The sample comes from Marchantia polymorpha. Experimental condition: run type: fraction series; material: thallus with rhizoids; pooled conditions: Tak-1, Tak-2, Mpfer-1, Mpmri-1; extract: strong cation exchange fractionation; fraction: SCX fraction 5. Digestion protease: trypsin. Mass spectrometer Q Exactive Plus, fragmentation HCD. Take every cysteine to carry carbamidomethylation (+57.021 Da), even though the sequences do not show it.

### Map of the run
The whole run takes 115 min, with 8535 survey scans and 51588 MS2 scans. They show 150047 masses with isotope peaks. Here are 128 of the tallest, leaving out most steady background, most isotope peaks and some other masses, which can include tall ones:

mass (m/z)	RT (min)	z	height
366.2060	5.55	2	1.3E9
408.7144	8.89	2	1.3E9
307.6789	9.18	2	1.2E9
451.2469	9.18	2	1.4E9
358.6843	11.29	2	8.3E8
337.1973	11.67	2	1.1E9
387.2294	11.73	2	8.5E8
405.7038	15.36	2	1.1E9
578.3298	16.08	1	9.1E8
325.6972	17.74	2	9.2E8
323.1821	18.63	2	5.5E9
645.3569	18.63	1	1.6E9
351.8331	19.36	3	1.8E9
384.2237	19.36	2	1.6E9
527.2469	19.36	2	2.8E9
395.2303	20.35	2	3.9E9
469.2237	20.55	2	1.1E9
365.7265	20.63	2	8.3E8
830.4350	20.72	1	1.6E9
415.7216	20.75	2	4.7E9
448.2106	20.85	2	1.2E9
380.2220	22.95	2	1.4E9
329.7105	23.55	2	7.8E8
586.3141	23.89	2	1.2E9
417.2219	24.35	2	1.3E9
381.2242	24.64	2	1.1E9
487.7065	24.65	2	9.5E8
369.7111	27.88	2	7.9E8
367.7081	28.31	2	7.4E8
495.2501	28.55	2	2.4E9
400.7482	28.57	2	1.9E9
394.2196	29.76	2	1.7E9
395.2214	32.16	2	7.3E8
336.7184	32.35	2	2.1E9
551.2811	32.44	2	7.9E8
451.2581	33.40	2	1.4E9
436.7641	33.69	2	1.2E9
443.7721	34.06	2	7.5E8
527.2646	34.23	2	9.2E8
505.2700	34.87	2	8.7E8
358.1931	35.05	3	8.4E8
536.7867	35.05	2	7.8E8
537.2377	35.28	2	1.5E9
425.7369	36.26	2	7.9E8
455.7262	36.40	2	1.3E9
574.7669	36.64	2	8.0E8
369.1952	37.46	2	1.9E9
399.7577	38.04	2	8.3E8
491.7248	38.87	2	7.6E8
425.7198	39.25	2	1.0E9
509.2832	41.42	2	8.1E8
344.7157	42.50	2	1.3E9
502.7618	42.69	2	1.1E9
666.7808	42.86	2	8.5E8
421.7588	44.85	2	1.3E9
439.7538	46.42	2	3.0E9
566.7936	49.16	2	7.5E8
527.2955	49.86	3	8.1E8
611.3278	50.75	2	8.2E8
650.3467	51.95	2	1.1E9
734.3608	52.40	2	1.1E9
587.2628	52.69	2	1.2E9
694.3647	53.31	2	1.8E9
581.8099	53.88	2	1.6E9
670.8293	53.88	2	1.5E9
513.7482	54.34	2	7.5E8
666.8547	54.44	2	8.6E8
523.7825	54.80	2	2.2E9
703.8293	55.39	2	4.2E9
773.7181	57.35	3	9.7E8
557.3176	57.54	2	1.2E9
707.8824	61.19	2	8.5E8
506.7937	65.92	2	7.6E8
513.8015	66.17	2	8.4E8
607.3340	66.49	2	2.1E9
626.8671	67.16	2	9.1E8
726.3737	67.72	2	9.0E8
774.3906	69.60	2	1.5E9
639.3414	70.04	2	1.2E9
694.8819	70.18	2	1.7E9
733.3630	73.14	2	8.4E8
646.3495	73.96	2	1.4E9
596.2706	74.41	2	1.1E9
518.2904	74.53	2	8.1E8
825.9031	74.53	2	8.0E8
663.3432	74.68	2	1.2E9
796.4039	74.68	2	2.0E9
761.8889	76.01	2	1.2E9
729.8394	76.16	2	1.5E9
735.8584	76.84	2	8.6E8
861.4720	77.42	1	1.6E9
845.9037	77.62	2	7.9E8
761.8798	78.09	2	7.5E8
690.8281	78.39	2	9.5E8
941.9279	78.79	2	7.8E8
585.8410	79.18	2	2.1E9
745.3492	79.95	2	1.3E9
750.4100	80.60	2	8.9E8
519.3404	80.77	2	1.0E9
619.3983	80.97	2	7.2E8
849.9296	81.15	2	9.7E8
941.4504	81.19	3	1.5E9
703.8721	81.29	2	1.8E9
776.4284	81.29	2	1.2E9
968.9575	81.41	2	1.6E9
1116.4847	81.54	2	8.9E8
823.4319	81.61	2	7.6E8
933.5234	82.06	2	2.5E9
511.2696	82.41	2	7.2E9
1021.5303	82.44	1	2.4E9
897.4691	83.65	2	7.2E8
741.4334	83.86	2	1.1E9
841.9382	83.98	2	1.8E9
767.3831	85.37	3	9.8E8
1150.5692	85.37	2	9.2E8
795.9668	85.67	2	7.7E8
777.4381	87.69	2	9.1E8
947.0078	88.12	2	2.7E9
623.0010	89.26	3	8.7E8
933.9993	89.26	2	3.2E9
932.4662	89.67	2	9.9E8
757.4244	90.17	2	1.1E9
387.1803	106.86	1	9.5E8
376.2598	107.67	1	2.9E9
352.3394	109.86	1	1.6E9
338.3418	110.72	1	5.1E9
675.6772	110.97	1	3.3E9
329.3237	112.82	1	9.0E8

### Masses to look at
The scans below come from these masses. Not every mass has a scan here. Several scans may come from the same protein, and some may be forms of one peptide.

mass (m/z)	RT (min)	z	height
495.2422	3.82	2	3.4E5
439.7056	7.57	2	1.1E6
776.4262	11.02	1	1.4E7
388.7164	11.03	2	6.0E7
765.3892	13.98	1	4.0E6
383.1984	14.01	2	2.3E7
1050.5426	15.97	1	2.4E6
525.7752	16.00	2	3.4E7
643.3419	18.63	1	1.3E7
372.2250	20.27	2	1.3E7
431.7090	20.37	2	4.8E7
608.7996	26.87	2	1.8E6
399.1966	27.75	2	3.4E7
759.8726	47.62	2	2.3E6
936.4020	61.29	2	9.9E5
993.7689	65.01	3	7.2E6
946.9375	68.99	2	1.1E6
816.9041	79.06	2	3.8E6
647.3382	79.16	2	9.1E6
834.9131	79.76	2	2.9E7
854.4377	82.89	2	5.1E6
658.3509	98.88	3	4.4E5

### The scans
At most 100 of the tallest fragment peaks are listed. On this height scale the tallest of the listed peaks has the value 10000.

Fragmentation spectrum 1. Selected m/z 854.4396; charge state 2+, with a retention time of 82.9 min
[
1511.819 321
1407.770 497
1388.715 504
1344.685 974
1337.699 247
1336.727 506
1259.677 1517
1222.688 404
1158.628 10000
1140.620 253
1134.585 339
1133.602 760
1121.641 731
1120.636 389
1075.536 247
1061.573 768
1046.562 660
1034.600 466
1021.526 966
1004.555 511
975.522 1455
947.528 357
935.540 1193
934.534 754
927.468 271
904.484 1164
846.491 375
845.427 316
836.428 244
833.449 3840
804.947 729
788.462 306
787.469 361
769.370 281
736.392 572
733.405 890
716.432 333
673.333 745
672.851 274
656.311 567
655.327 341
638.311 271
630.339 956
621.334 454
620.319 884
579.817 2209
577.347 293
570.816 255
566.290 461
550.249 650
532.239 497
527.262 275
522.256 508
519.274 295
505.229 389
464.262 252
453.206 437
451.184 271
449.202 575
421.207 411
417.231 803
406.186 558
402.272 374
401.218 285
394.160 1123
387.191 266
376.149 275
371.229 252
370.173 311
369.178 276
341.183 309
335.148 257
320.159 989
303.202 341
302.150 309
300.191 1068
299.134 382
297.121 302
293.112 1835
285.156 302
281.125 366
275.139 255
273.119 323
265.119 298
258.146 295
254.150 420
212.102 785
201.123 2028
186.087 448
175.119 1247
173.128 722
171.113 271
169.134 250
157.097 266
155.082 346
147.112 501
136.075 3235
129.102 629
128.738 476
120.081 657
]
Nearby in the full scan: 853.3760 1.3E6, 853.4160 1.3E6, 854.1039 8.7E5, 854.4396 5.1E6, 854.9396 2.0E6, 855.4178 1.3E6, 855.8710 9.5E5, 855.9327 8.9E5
Fragment annotation: 1158.628 (y11), 136.075 (Y immonium), 579.817 (y11++), 293.112 (int. YE), 1259.677 (y12), 175.119 (y1), 394.160 (int. YET), 320.159 (b3), 630.339 (y12++), 733.405 (y6), 620.319 (y5), 212.102 (int. PGG), 1061.573 (y10), 550.249 (b5), 129.102 (a2), 449.202 (b4), 406.186 (y3), 1004.555 (y9), 522.256 (a5), 1388.715 (y13), 532.239 (b5-H2O), 621.334 (y12-H2O++), 421.207 (a4), 846.491 (y7), 947.528 (y8), 155.082 (int. PG), 845.427 (precursor-H2O++), 302.150 (b3-H2O), 265.119 (int. YE-CO), 519.274 (y4), 376.149 (int. YET-H2O), 157.097 (b2), 335.148 (y2), 570.816 (y11-H2O++), 1140.620 (y11-H2O)
Suggested sequence: GVYETPGGTILTLACR - 99%
Protein: argininosuccinate synthase (AXG93_2982s1080, A0A176VXQ1)
Apparently also in the isolation window: SLVANTSVFASQVVGVK [z=2] - 147.112 (y1), 201.123 (b2), 300.191 (b3), 303.202 (y3), 371.229 (b4), 402.272 (y4), 716.432 (y7), 787.469 (y8), 934.534 (y9), 1120.636 (y11)

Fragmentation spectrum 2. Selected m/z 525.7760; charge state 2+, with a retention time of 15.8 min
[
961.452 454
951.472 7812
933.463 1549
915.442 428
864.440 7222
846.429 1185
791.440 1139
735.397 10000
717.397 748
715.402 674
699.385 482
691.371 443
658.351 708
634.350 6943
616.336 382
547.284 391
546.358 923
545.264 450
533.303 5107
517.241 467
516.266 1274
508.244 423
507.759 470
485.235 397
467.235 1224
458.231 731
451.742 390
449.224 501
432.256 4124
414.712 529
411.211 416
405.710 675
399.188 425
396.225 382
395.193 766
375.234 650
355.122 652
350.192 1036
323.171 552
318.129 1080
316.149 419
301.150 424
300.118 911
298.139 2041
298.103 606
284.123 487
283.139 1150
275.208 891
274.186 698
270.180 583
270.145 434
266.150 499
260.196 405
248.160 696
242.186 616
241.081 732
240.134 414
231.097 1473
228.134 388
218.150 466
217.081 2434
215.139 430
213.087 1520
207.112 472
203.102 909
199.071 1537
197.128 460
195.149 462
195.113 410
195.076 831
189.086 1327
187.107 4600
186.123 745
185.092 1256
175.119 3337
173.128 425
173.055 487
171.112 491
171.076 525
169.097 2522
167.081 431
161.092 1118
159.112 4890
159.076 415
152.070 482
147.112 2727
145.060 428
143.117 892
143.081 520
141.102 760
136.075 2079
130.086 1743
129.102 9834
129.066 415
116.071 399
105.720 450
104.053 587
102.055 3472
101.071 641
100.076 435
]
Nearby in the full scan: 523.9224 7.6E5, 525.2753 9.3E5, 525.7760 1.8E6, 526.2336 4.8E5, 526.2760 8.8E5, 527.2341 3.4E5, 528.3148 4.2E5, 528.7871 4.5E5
Fragment annotation: 735.397 (y7), 951.472 (y9), 864.440 (y8), 634.350 (y6), 533.303 (y5), 159.112 (a2), 187.107 (b2), 432.256 (y4), 102.055 (E immonium), 175.119 (y1), 169.097 (b2-H2O), 217.081 (int. SE), 298.139 (b3-H2O), 933.463 (y9-H2O), 199.071 (int. SE-H2O), 213.087 (int. ET-H2O), 231.097 (int. ET), 189.086 (int. SE-CO), 185.092 (int. TT-H2O), 467.235 (y9-H2O++), 846.429 (y8-H2O), 318.129 (int. SET), 300.118 (int. SET-H2O), 203.102 (int. TT), 274.186 (y2), 375.234 (y3), 399.188 (b4-H2O), 316.149 (b3), 159.076 (int. TG), 616.336 (y6-H2O)
Suggested sequence: VSETTTGTVR - 99%
Protein: argininosuccinate synthase (AXG93_2982s1080, A0A176VXQ1)

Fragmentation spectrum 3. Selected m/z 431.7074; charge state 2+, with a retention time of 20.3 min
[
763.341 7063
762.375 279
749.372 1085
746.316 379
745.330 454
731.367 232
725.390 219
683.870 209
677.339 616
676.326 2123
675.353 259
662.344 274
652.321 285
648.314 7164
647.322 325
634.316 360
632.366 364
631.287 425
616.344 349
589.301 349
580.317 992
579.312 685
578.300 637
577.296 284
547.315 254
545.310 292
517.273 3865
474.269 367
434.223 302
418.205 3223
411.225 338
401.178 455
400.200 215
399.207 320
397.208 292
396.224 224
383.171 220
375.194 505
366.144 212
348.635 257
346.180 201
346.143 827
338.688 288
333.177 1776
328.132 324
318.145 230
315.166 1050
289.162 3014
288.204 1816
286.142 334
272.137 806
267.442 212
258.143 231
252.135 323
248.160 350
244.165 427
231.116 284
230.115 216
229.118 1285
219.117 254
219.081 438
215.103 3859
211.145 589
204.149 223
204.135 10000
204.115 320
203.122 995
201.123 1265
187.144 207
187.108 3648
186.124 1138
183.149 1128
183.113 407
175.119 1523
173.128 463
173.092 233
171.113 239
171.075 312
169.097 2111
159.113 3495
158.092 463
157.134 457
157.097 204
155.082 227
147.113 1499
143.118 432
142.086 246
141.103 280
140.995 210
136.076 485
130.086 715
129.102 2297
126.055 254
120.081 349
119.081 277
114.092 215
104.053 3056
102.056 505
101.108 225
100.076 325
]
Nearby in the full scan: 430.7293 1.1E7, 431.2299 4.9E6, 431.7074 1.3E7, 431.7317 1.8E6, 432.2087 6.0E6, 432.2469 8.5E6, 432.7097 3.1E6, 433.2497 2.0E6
Fragment annotation: 648.314 (y5), 763.341 (y6), 517.273 (y4), 215.103 (b2), 187.108 (a2), 418.205 (y3), 104.053 (M immonium), 289.162 (y2), 175.119 (y1), 229.118 (int. VE), 201.123 (int. VE-CO), 203.122 (int. MV-CO), 346.143 (b3), 272.137 (y2-NH3), 102.056 (E immonium), 158.092 (y1-NH3), 401.178 (y3-NH3), 745.330 (y6-H2O), 631.287 (y5-NH3), 746.316 (y6-NH3), 328.132 (b3-H2O), 231.116 (int. MV), 318.145 (a3)
Suggested sequence: VDMVENR - 99%
Protein: argininosuccinate synthase (AXG93_2982s1080, A0A176VXQ1)

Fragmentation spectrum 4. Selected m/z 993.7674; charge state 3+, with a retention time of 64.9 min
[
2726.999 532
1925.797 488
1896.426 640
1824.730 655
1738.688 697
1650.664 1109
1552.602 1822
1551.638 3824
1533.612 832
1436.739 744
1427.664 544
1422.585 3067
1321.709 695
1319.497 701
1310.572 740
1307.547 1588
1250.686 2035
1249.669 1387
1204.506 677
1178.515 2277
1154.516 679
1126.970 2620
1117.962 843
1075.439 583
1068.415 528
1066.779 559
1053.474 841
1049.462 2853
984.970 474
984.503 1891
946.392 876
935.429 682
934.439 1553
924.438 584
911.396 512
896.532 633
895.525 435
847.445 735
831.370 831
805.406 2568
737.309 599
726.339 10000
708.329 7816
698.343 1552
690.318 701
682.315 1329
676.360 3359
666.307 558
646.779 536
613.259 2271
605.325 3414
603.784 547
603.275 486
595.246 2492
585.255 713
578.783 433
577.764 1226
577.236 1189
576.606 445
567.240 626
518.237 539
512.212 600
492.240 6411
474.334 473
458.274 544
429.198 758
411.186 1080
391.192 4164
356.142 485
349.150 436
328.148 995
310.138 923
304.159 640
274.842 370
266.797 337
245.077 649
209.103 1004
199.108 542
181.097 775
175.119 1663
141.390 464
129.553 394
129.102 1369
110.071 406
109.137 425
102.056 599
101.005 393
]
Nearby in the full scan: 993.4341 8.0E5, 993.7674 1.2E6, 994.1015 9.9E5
Fragment annotation: 726.339 (b7), 708.329 (b7-H2O), 492.240 (y4), 391.192 (y3), 1551.638 (y13), 605.325 (y5), 676.360 (y6), 1422.585 (y12), 1049.462 (y9), 1126.970 (y20++), 805.406 (y7), 595.246 (b6-H2O), 1178.515 (y10), 613.259 (b6), 175.119 (y1), 1307.547 (y11), 934.439 (y8), 698.343 (a7), 577.764 (b11++), 209.103 (b2), 328.148 (int. PTE), 310.138 (int. PTE-H2O), 1117.962 (y20-H2O++), 1053.474 (b10), 1533.612 (y13-H2O), 181.097 (int. PT-H2O), 429.198 (int. PTET), 1310.572 (b13-H2O), 1154.516 (b11), 1824.730 (y16), 245.077 (int. ED), 304.159 (y2), 512.212 (b5), 102.056 (E immonium), 924.438 (b9), 1427.664 (b14), 199.108 (int. PT), 518.237 (b10-H2O++), 1925.797 (y17), 110.071 (H immonium)
Suggested sequence: AHSESTIPTETSSVEDEEDEEALTSER selected as M+1 - 99%
Protein: Raptor N-terminal CASPase-like domain-containing protein (AXG93_4689s1450, A0A176WKI0)

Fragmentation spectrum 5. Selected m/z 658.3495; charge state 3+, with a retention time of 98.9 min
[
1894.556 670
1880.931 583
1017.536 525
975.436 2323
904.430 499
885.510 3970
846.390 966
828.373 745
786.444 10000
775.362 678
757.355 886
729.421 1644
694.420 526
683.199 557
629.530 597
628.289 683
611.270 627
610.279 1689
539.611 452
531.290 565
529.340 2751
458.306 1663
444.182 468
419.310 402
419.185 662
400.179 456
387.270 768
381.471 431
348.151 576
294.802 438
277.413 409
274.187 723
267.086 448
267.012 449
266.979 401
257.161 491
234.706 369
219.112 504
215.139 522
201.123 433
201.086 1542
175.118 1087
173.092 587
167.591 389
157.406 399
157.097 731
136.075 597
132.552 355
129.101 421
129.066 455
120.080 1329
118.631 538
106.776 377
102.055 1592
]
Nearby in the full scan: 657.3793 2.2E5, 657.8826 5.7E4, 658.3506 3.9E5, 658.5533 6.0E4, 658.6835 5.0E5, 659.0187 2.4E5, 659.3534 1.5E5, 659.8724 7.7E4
Fragment annotation: 786.444 (y8), 885.510 (y9), 529.340 (y5), 975.436 (b9), 610.279 (b6-H2O), 458.306 (y4), 729.421 (y7), 102.055 (a1), 201.086 (b2), 120.080 (F immonium), 175.118 (y1), 846.390 (b8), 757.355 (b7-H2O), 387.270 (y3), 157.097 (int. VG), 274.187 (y2), 628.289 (b6), 775.362 (b7), 611.270 (b6-NH3), 173.092 (a2), 348.151 (int. FAE), 219.112 (int. AF), 257.161 (y2-NH3), 129.066 (int. GA), 129.101 (int. VG-CO)
Suggested sequence: EALDQAFAEIVGAEAAIVR - 99%
Protein: Uncharacterized protein (Mp_5g13180, A0AAF6BHV4)

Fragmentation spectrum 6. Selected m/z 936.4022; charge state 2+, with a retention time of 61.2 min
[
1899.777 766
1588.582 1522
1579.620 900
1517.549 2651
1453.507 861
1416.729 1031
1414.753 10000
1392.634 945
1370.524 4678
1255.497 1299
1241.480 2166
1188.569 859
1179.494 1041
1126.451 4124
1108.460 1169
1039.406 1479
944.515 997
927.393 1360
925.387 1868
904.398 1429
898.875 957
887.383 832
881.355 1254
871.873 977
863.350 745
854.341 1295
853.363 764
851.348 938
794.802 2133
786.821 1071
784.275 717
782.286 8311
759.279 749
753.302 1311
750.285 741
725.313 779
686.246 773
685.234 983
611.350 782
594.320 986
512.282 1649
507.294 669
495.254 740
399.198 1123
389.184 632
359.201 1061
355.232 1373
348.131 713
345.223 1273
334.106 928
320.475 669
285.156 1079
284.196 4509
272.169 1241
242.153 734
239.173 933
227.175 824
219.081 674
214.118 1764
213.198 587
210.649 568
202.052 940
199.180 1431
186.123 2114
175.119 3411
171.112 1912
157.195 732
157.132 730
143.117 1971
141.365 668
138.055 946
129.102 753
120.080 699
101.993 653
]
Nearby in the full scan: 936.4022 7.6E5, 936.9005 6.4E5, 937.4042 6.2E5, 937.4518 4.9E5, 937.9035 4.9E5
Fragment annotation: no assignments
Suggested sequence: no reliable match

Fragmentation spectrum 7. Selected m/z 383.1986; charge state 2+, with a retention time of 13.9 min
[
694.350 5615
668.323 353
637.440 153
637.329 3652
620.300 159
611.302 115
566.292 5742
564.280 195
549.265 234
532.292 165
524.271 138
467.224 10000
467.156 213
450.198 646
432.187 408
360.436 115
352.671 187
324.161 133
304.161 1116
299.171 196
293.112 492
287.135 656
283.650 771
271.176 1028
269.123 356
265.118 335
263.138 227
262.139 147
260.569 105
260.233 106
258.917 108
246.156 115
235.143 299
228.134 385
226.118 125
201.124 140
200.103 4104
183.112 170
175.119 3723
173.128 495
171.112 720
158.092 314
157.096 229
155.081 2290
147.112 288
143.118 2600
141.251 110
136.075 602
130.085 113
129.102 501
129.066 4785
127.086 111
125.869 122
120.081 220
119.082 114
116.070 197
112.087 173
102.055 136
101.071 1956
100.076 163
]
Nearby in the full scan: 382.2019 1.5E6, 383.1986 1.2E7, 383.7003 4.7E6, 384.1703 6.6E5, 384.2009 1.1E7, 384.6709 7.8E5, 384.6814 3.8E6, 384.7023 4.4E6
Fragment annotation: 467.224 (y3), 566.292 (y4), 694.350 (y6), 129.066 (b2), 200.103 (b3), 175.119 (y1), 637.329 (y5), 143.118 (int. AV-CO), 101.071 (a2), 304.161 (y2), 271.176 (a4), 283.650 (y4++), 171.112 (int. AV), 287.135 (y2-NH3), 450.198 (y3-NH3), 136.075 (Y immonium), 293.112 (int. YE), 228.134 (int. GAV), 265.118 (int. YE-CO), 158.092 (y1-NH3), 235.143 (int. VY-CO), 549.265 (y4-NH3), 263.138 (int. VY), 299.171 (b4), 112.087 (R-NH3 immonium), 620.300 (y5-NH3), 102.055 (E immonium)
Suggested sequence: AGAVYER - 99%
Protein: argininosuccinate synthase (AXG93_2982s1080, A0A176VXQ1)

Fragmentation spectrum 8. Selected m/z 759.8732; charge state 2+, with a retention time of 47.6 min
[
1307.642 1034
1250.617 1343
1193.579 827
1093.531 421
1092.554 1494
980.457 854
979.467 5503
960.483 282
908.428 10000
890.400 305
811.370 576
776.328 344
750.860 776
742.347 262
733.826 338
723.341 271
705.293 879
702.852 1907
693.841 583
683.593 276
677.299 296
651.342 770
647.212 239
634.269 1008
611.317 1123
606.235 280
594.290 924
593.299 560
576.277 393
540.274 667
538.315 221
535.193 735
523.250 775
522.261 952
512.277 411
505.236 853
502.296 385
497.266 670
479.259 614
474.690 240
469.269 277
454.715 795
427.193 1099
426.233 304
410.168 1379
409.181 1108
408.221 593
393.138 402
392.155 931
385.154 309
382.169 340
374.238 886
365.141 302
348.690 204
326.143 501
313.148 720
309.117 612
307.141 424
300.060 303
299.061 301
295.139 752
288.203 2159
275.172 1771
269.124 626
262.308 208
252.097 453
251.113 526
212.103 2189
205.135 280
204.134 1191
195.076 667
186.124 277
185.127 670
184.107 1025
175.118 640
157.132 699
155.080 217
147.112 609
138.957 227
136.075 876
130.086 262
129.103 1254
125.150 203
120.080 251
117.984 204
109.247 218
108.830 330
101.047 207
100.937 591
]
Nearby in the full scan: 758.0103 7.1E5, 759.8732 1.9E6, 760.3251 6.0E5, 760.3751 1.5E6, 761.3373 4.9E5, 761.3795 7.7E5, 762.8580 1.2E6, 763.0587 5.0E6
Fragment annotation: 908.428 (y9), 979.467 (y10), 212.103 (b2), 702.852 (y15++), 275.172 (y3), 1092.554 (y11), 410.168 (b5-NH3), 1250.617 (y13), 129.103 (y1-H2O), 204.134 (y2), 611.317 (b7), 409.181 (b5-H2O), 427.193 (b5), 1307.642 (y14), 184.107 (a2), 522.261 (b6-H2O), 594.290 (b7-NH3), 374.238 (y4), 136.075 (Y immonium), 1193.579 (y12), 454.715 (y9++), 750.860 (precursor-H2O++), 523.250 (b6-NH3), 651.342 (y7), 535.193 (int. PCGGY), 313.148 (int. PGGT), 157.132 (int. IA-CO), 185.127 (int. IA), 195.076 (b2-NH3), 540.274 (b6), 269.124 (b3), 309.117 (b4-NH3), 147.112 (y1), 693.841 (y15-H2O++), 811.370 (y8), 593.299 (b7-H2O), 251.113 (b3-H2O), 326.143 (b4), 252.097 (b3-NH3), 426.233 (int. PGGTI), 186.124 (y2-H2O), 130.086 (y1-NH3), 155.080 (int. PG)
Suggested sequence: NPGGTIAPCGGYVAGK - 99%
Protein: Uncharacterized protein (Mp_5g13180, A0AAF6BHV4)

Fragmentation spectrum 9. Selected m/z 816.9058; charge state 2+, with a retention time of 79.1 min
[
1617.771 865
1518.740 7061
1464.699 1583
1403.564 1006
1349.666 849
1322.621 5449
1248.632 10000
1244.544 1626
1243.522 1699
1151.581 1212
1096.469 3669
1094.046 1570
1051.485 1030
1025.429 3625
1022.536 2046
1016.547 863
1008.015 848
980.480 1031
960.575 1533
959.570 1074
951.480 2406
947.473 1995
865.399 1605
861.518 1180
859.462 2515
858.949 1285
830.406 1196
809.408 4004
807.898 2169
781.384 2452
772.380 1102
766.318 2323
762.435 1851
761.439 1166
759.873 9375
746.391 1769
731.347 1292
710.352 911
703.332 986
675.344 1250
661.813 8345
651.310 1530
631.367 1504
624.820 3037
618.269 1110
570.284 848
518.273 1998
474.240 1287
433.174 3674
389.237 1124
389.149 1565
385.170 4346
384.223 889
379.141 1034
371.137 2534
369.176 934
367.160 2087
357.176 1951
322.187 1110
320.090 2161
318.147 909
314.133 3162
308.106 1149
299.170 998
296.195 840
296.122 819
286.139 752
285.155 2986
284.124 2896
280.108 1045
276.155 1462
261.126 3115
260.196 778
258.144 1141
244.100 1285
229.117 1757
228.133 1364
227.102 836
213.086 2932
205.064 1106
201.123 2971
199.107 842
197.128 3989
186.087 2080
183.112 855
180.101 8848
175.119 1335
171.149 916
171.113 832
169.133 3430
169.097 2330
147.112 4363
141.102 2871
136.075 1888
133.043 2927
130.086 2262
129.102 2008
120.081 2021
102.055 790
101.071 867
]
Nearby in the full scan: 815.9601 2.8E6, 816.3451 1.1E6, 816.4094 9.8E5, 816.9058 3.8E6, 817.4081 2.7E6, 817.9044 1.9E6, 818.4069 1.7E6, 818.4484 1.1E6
Fragment annotation: 1248.632 (y10), 147.112 (y1), 385.170 (b4), 314.133 (int. PDT), 624.820 (y10++), 284.124 (b3), 141.102 (a2), 781.384 (y13++), 169.097 (b2), 130.086 (y1-NH3), 807.898 (precursor-H2O++), 367.160 (b4-H2O), 1022.536 (y8), 129.102 (y1-H2O), 518.273 (y4), 357.176 (a4), 136.075 (Y immonium), 746.391 (y6), 1464.699 (y12), 631.367 (y5), 276.155 (y2), 675.344 (y11++), 1151.581 (y9), 258.144 (y2-H2O), 389.237 (y3), 772.380 (y13-H2O++), 1349.666 (y11), 296.122 (int. PDT-H2O), 102.055 (E immonium)
Suggested sequence: APDTPEYIDIEIEK - 99%
Protein: argininosuccinate synthase (AXG93_2982s1080, A0A176VXQ1)
Apparently also in the isolation window: EVCFACVDAEEFR [z=2] - 175.119 (y1), 229.117 (b2), 322.187 (y2), 389.149 (b3), 651.310 (y5), 865.399 (y7), 1025.429 (y8), 1096.469 (y9), 1403.564 (y11)

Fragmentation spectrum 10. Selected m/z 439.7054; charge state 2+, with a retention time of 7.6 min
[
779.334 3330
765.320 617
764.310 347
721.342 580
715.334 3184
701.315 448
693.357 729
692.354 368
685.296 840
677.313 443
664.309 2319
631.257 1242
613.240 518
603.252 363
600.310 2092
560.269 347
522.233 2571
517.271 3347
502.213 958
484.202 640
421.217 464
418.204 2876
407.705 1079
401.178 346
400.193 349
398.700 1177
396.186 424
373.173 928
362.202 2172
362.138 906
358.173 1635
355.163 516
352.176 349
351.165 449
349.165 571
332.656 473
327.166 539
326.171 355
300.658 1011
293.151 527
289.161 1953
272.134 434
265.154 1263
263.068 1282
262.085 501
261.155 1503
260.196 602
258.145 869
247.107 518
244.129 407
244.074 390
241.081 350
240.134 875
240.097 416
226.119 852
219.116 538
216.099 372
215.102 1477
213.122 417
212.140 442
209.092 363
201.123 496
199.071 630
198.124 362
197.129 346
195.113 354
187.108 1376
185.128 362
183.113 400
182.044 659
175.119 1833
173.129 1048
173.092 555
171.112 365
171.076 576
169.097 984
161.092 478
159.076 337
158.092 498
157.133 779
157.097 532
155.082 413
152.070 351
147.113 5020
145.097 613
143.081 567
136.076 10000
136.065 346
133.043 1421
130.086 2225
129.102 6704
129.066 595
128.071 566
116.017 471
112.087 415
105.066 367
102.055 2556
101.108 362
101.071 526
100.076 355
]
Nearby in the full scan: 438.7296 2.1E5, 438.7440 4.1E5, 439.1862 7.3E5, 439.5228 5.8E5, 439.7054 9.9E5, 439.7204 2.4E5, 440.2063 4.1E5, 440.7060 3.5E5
Against scan 3, this peptide measures about 16.00 Da heavier. The peaks in common include that scan's b2, y1, y2, y3 and y4. Shifted by that mass: scan 3's b3 to 362.138, y5 to 664.309, y6 to 779.334.
Fragment annotation: 517.271 (y4), 779.334 (y6), 715.334 (y6-CH4SO), 418.204 (y3), 102.055 (E immonium), 664.309 (y5), 600.310 (y5-CH4SO), 289.161 (y2), 175.119 (y1), 215.102 (b2), 187.108 (a2), 407.705 (precursor-CH4SO++), 300.658 (y5-CH4SO++), 362.138 (b3), 158.092 (y1-NH3), 332.656 (y5++), 272.134 (y2-NH3), 112.087 (R-NH3 immonium), 400.193 (y3-H2O), 401.178 (y3-NH3)
Suggested sequence: VDM[+15.9949]VENR - 99%
Protein: argininosuccinate synthase (AXG93_2982s1080, A0A176VXQ1)

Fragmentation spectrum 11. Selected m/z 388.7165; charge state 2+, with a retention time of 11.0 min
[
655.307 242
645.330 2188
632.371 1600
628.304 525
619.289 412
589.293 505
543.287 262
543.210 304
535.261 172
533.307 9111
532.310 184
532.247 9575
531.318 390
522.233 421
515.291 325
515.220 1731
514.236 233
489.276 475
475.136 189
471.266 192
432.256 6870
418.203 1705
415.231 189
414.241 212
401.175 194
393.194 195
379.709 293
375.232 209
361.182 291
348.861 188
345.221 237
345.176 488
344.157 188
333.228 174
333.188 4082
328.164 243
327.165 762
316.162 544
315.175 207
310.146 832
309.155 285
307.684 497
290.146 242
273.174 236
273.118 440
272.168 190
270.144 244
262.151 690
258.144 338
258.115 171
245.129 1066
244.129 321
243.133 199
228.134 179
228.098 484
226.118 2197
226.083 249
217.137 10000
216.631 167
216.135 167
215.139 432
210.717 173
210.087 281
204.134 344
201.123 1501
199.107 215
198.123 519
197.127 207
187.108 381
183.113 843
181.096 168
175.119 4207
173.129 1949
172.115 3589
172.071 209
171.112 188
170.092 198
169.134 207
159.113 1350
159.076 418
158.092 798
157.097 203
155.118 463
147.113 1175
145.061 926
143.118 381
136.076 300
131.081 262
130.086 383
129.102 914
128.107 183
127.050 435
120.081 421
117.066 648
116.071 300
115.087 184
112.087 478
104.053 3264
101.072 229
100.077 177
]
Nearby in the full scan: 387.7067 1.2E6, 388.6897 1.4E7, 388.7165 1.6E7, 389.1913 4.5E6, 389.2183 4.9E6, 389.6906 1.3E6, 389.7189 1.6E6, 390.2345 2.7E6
Fragment annotation: 533.307 (y5), 432.256 (y4), 175.119 (y1), 333.188 (y3), 226.118 (b3-H2O), 632.371 (y6), 145.061 (b2), 158.092 (y1-NH3), 327.165 (b4-H2O), 262.151 (y2), 117.066 (a2), 316.162 (y3-NH3), 307.684 (y6-H2O++), 345.176 (b4), 112.087 (R-NH3 immonium), 127.050 (b2-H2O), 258.144 (int. VAS), 244.129 (b3), 379.709 (precursor-H2O++), 414.241 (y4-H2O), 315.175 (y3-H2O), 415.231 (y4-NH3), 216.135 (a3), 216.631 (y4++)
Suggested sequence: GSVTVASR - 99%
Protein: argininosuccinate synthase (AXG93_2982s1080, A0A176VXQ1)

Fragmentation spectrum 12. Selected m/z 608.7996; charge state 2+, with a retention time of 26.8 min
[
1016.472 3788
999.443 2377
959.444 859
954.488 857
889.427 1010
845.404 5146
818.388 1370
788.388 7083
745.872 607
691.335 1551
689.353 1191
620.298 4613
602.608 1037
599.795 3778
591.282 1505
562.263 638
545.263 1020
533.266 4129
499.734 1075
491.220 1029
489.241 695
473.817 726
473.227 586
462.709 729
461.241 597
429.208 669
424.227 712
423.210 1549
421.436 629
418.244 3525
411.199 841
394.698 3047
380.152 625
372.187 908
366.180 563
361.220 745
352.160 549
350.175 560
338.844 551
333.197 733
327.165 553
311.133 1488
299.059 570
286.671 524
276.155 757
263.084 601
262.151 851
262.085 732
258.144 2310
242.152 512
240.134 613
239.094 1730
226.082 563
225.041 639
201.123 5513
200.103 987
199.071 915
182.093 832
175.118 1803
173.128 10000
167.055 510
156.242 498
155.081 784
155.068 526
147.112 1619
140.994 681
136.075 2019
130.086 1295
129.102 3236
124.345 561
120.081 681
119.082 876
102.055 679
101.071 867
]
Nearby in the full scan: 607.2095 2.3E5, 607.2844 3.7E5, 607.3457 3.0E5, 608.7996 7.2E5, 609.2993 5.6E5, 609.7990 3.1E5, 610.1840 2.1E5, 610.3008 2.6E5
Fragment annotation: 173.128 (a2), 788.388 (y8), 201.123 (b2), 845.404 (y9), 620.298 (y6), 533.266 (y5), 1016.472 (y11), 599.795 (precursor-H2O++), 418.244 (y4), 394.698 (y8++), 999.443 (y11-NH3), 258.144 (b3), 175.118 (y1), 691.335 (y7), 423.210 (y9++), 499.734 (y11-H2O++), 372.187 (b4), 959.444 (y10), 262.151 (y2), 411.199 (b5-H2O), 155.081 (int. GP), 361.220 (y3), 429.208 (b5), 240.134 (b3-H2O)
Suggested sequence: SLGNGPASN[+0.9840]GVSR - 99%
Protein: Raptor N-terminal CASPase-like domain-containing protein (AXG93_4689s1450, A0A176WKI0)

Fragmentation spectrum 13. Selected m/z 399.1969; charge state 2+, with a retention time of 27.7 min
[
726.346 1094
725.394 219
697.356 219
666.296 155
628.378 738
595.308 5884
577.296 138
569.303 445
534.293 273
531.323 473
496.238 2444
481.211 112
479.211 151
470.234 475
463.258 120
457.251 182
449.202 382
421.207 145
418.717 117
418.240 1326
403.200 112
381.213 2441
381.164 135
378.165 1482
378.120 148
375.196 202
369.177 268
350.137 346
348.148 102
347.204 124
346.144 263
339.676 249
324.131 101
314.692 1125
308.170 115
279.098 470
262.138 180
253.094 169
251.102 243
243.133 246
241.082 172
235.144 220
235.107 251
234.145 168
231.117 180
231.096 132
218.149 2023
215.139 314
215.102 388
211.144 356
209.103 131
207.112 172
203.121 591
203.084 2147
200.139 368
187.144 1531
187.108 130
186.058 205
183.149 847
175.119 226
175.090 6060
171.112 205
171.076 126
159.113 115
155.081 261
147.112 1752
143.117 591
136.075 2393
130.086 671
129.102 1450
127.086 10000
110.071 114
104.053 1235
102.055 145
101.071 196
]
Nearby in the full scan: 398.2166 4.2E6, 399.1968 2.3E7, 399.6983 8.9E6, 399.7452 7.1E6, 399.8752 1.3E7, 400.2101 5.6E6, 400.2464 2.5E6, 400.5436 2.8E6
Fragment annotation: 175.090 (a2), 595.308 (y5), 496.238 (y4), 381.213 (y3), 136.075 (Y immonium), 203.084 (b2), 218.149 (y2), 147.112 (y1), 378.165 (int. VDY), 129.102 (y1-H2O), 104.053 (M immonium), 726.346 (y6), 130.086 (y1-NH3), 203.121 (int. MV-CO), 279.098 (int. DY), 215.102 (int. VD), 449.202 (int. VDYA), 200.139 (y2-H2O), 350.137 (int. DYA), 346.144 (int. MVD), 235.107 (int. YA), 251.102 (int. DY-CO), 231.117 (int. MV), 207.112 (int. YA-CO), 479.211 (y4-NH3), 577.296 (y5-H2O), 187.108 (int. VD-CO)
Suggested sequence: AMVDYAK - 99%
Protein: argininosuccinate synthase (AXG93_2982s1080, A0A176VXQ1)

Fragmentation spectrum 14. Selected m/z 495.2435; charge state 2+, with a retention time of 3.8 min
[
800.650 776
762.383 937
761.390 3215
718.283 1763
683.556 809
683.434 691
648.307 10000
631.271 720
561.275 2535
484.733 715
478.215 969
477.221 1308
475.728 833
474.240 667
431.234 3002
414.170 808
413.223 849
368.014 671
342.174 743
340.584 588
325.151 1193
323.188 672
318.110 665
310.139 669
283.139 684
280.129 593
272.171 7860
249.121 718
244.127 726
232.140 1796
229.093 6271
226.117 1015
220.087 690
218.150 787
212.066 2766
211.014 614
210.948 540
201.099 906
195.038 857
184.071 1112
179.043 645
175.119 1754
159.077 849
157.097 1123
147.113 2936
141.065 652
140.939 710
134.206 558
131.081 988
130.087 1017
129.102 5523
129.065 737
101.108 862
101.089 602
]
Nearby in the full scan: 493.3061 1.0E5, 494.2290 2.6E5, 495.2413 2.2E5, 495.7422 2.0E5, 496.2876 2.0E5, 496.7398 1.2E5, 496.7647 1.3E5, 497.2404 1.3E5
Fragment annotation: 648.307 (y6), 229.093 (b2), 761.390 (y7), 212.066 (b2-NH3), 561.275 (y5), 232.140 (y2), 175.119 (y1), 325.151 (b3-NH3), 201.099 (a2), 342.174 (b3), 474.240 (y4)
Suggested sequence: NNISSQNGR - 99%
Protein: non-specific serine/threonine protein kinase (AXG93_1762s1220, A0A176WAL4)

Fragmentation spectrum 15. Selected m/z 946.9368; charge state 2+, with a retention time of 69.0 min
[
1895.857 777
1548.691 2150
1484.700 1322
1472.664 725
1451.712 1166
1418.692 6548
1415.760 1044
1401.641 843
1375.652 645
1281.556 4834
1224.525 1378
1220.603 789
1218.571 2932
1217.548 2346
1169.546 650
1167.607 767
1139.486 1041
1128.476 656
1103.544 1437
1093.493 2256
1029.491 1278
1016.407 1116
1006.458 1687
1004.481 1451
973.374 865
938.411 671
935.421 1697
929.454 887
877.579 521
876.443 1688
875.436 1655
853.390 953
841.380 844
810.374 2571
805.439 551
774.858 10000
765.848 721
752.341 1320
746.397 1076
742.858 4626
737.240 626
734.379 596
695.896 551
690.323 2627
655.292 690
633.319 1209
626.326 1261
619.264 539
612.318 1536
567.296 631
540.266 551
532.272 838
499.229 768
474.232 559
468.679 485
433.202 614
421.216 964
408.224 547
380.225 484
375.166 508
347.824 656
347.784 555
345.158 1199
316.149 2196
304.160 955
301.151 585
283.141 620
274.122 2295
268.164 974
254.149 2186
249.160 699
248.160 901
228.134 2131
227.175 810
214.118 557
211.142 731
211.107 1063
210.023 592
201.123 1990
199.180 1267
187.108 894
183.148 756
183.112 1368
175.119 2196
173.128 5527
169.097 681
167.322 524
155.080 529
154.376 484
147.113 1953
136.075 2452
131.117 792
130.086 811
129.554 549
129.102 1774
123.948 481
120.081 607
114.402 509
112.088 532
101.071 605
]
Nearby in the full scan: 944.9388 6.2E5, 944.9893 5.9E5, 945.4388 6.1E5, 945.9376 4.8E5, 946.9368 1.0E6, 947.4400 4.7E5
Fragment annotation: 774.858 (y16++), 1281.556 (y13), 742.858 (y16-CH4SO++), 690.323 (y6), 810.374 (y17++), 1217.548 (y13-CH4SO), 274.122 (b2), 1093.493 (y11), 175.119 (y1), 1548.691 (y16), 228.134 (int. GIG), 935.421 (y9), 1006.458 (y10), 612.318 (b6), 1224.525 (y12), 1029.491 (y11-CH4SO), 626.326 (y6-CH4SO), 345.158 (b3), 268.164 (int. PGI), 421.216 (y3), 499.229 (b5), 1472.664 (b16), 765.848 (y16-H2O++), 938.411 (precursor-NH3++), 112.088 (R-NH3 immonium)
Suggested sequence: LCAPGIGMSAGSTPGDVM[+15.9949]R - 99%
Protein: Uncharacterized protein (Mp_5g13180, A0AAF6BHV4)

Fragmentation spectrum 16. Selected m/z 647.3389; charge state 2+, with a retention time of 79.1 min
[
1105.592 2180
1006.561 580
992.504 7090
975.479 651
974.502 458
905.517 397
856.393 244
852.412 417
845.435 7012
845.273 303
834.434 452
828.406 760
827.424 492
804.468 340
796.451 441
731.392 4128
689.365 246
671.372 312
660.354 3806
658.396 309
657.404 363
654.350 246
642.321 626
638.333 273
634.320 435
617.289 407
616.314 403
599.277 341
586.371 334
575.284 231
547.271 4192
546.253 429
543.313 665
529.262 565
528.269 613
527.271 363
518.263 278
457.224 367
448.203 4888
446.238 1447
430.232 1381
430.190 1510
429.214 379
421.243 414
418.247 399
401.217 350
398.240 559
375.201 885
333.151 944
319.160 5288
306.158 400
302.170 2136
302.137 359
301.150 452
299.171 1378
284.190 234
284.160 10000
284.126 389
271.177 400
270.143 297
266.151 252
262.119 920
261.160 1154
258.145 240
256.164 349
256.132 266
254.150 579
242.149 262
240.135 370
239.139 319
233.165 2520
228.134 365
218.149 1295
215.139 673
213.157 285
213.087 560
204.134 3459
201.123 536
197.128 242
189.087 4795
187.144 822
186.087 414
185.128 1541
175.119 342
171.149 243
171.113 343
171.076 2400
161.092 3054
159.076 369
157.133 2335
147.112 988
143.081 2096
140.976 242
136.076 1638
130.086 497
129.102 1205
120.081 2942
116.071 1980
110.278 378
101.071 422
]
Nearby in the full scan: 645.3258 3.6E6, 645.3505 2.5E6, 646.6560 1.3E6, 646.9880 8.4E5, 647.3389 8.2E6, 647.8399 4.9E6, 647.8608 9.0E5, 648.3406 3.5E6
Fragment annotation: no assignments
Suggested sequence: not identified

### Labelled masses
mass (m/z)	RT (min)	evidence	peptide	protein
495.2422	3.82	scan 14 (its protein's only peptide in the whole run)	NNISSQNGR	non-specific serine/threonine protein kinase (A0A176WAL4) (rests on one peptide)
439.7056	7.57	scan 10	VDM[+15.9949]VENR	argininosuccinate synthase (A0A176VXQ1)
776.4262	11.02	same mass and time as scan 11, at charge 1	GSVTVASR	argininosuccinate synthase (A0A176VXQ1)
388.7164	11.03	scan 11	GSVTVASR	argininosuccinate synthase (A0A176VXQ1)
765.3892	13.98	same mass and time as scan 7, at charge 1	AGAVYER	argininosuccinate synthase (A0A176VXQ1)
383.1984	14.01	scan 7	AGAVYER	argininosuccinate synthase (A0A176VXQ1)
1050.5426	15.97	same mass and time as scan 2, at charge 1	VSETTTGTVR	argininosuccinate synthase (A0A176VXQ1)
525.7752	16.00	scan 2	VSETTTGTVR	argininosuccinate synthase (A0A176VXQ1)
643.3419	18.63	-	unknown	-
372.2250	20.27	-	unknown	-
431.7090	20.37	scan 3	VDMVENR	argininosuccinate synthase (A0A176VXQ1)
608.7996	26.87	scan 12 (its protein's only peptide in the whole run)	SLGNGPASN[+0.9840]GVSR	Raptor N-terminal CASPase-like domain-containing protein (A0A176WKI0) (rests on one peptide)
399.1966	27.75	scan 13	AMVDYAK	argininosuccinate synthase (A0A176VXQ1)
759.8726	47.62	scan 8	NPGGTIAPCGGYVAGK	Uncharacterized protein (A0AAF6BHV4)
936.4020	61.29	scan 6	unknown	-
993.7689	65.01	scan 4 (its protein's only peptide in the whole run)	AHSESTIPTETSSVEDEEDEEALTSER selected as M+1	Raptor N-terminal CASPase-like domain-containing protein (A0A176WKI0) (rests on one peptide)
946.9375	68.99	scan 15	LCAPGIGMSAGSTPGDVM[+15.9949]R	Uncharacterized protein (A0AAF6BHV4)
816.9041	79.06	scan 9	APDTPEYIDIEIEK	argininosuccinate synthase (A0A176VXQ1)
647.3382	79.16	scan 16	unknown	-
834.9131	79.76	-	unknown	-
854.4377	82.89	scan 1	GVYETPGGTILTLACR	argininosuccinate synthase (A0A176VXQ1)
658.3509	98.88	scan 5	EALDQAFAEIVGAEAAIVR	Uncharacterized protein (A0AAF6BHV4)

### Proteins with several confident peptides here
- Scans 1, 2, 3, 7, 9, 10, 11 and 13: 7 peptides of argininosuccinate synthase (AXG93_2982s1080, A0A176VXQ1). These scans cover residues 182-188, 204-210, 339-352, 395-401, 409-424, 470-479 and 485-492 of its 541 residues.
- Scans 4 and 12: 2 peptides of Raptor N-terminal CASPase-like domain-containing protein (AXG93_4689s1450, A0A176WKI0). These scans cover residues 692-718 and 844-856 of its 1416 residues.
- Scans 5, 8 and 15: 3 peptides of Uncharacterized protein (Mp_5g13180, A0AAF6BHV4). These scans cover residues 110-128, 277-292 and 303-321 of its 462 residues.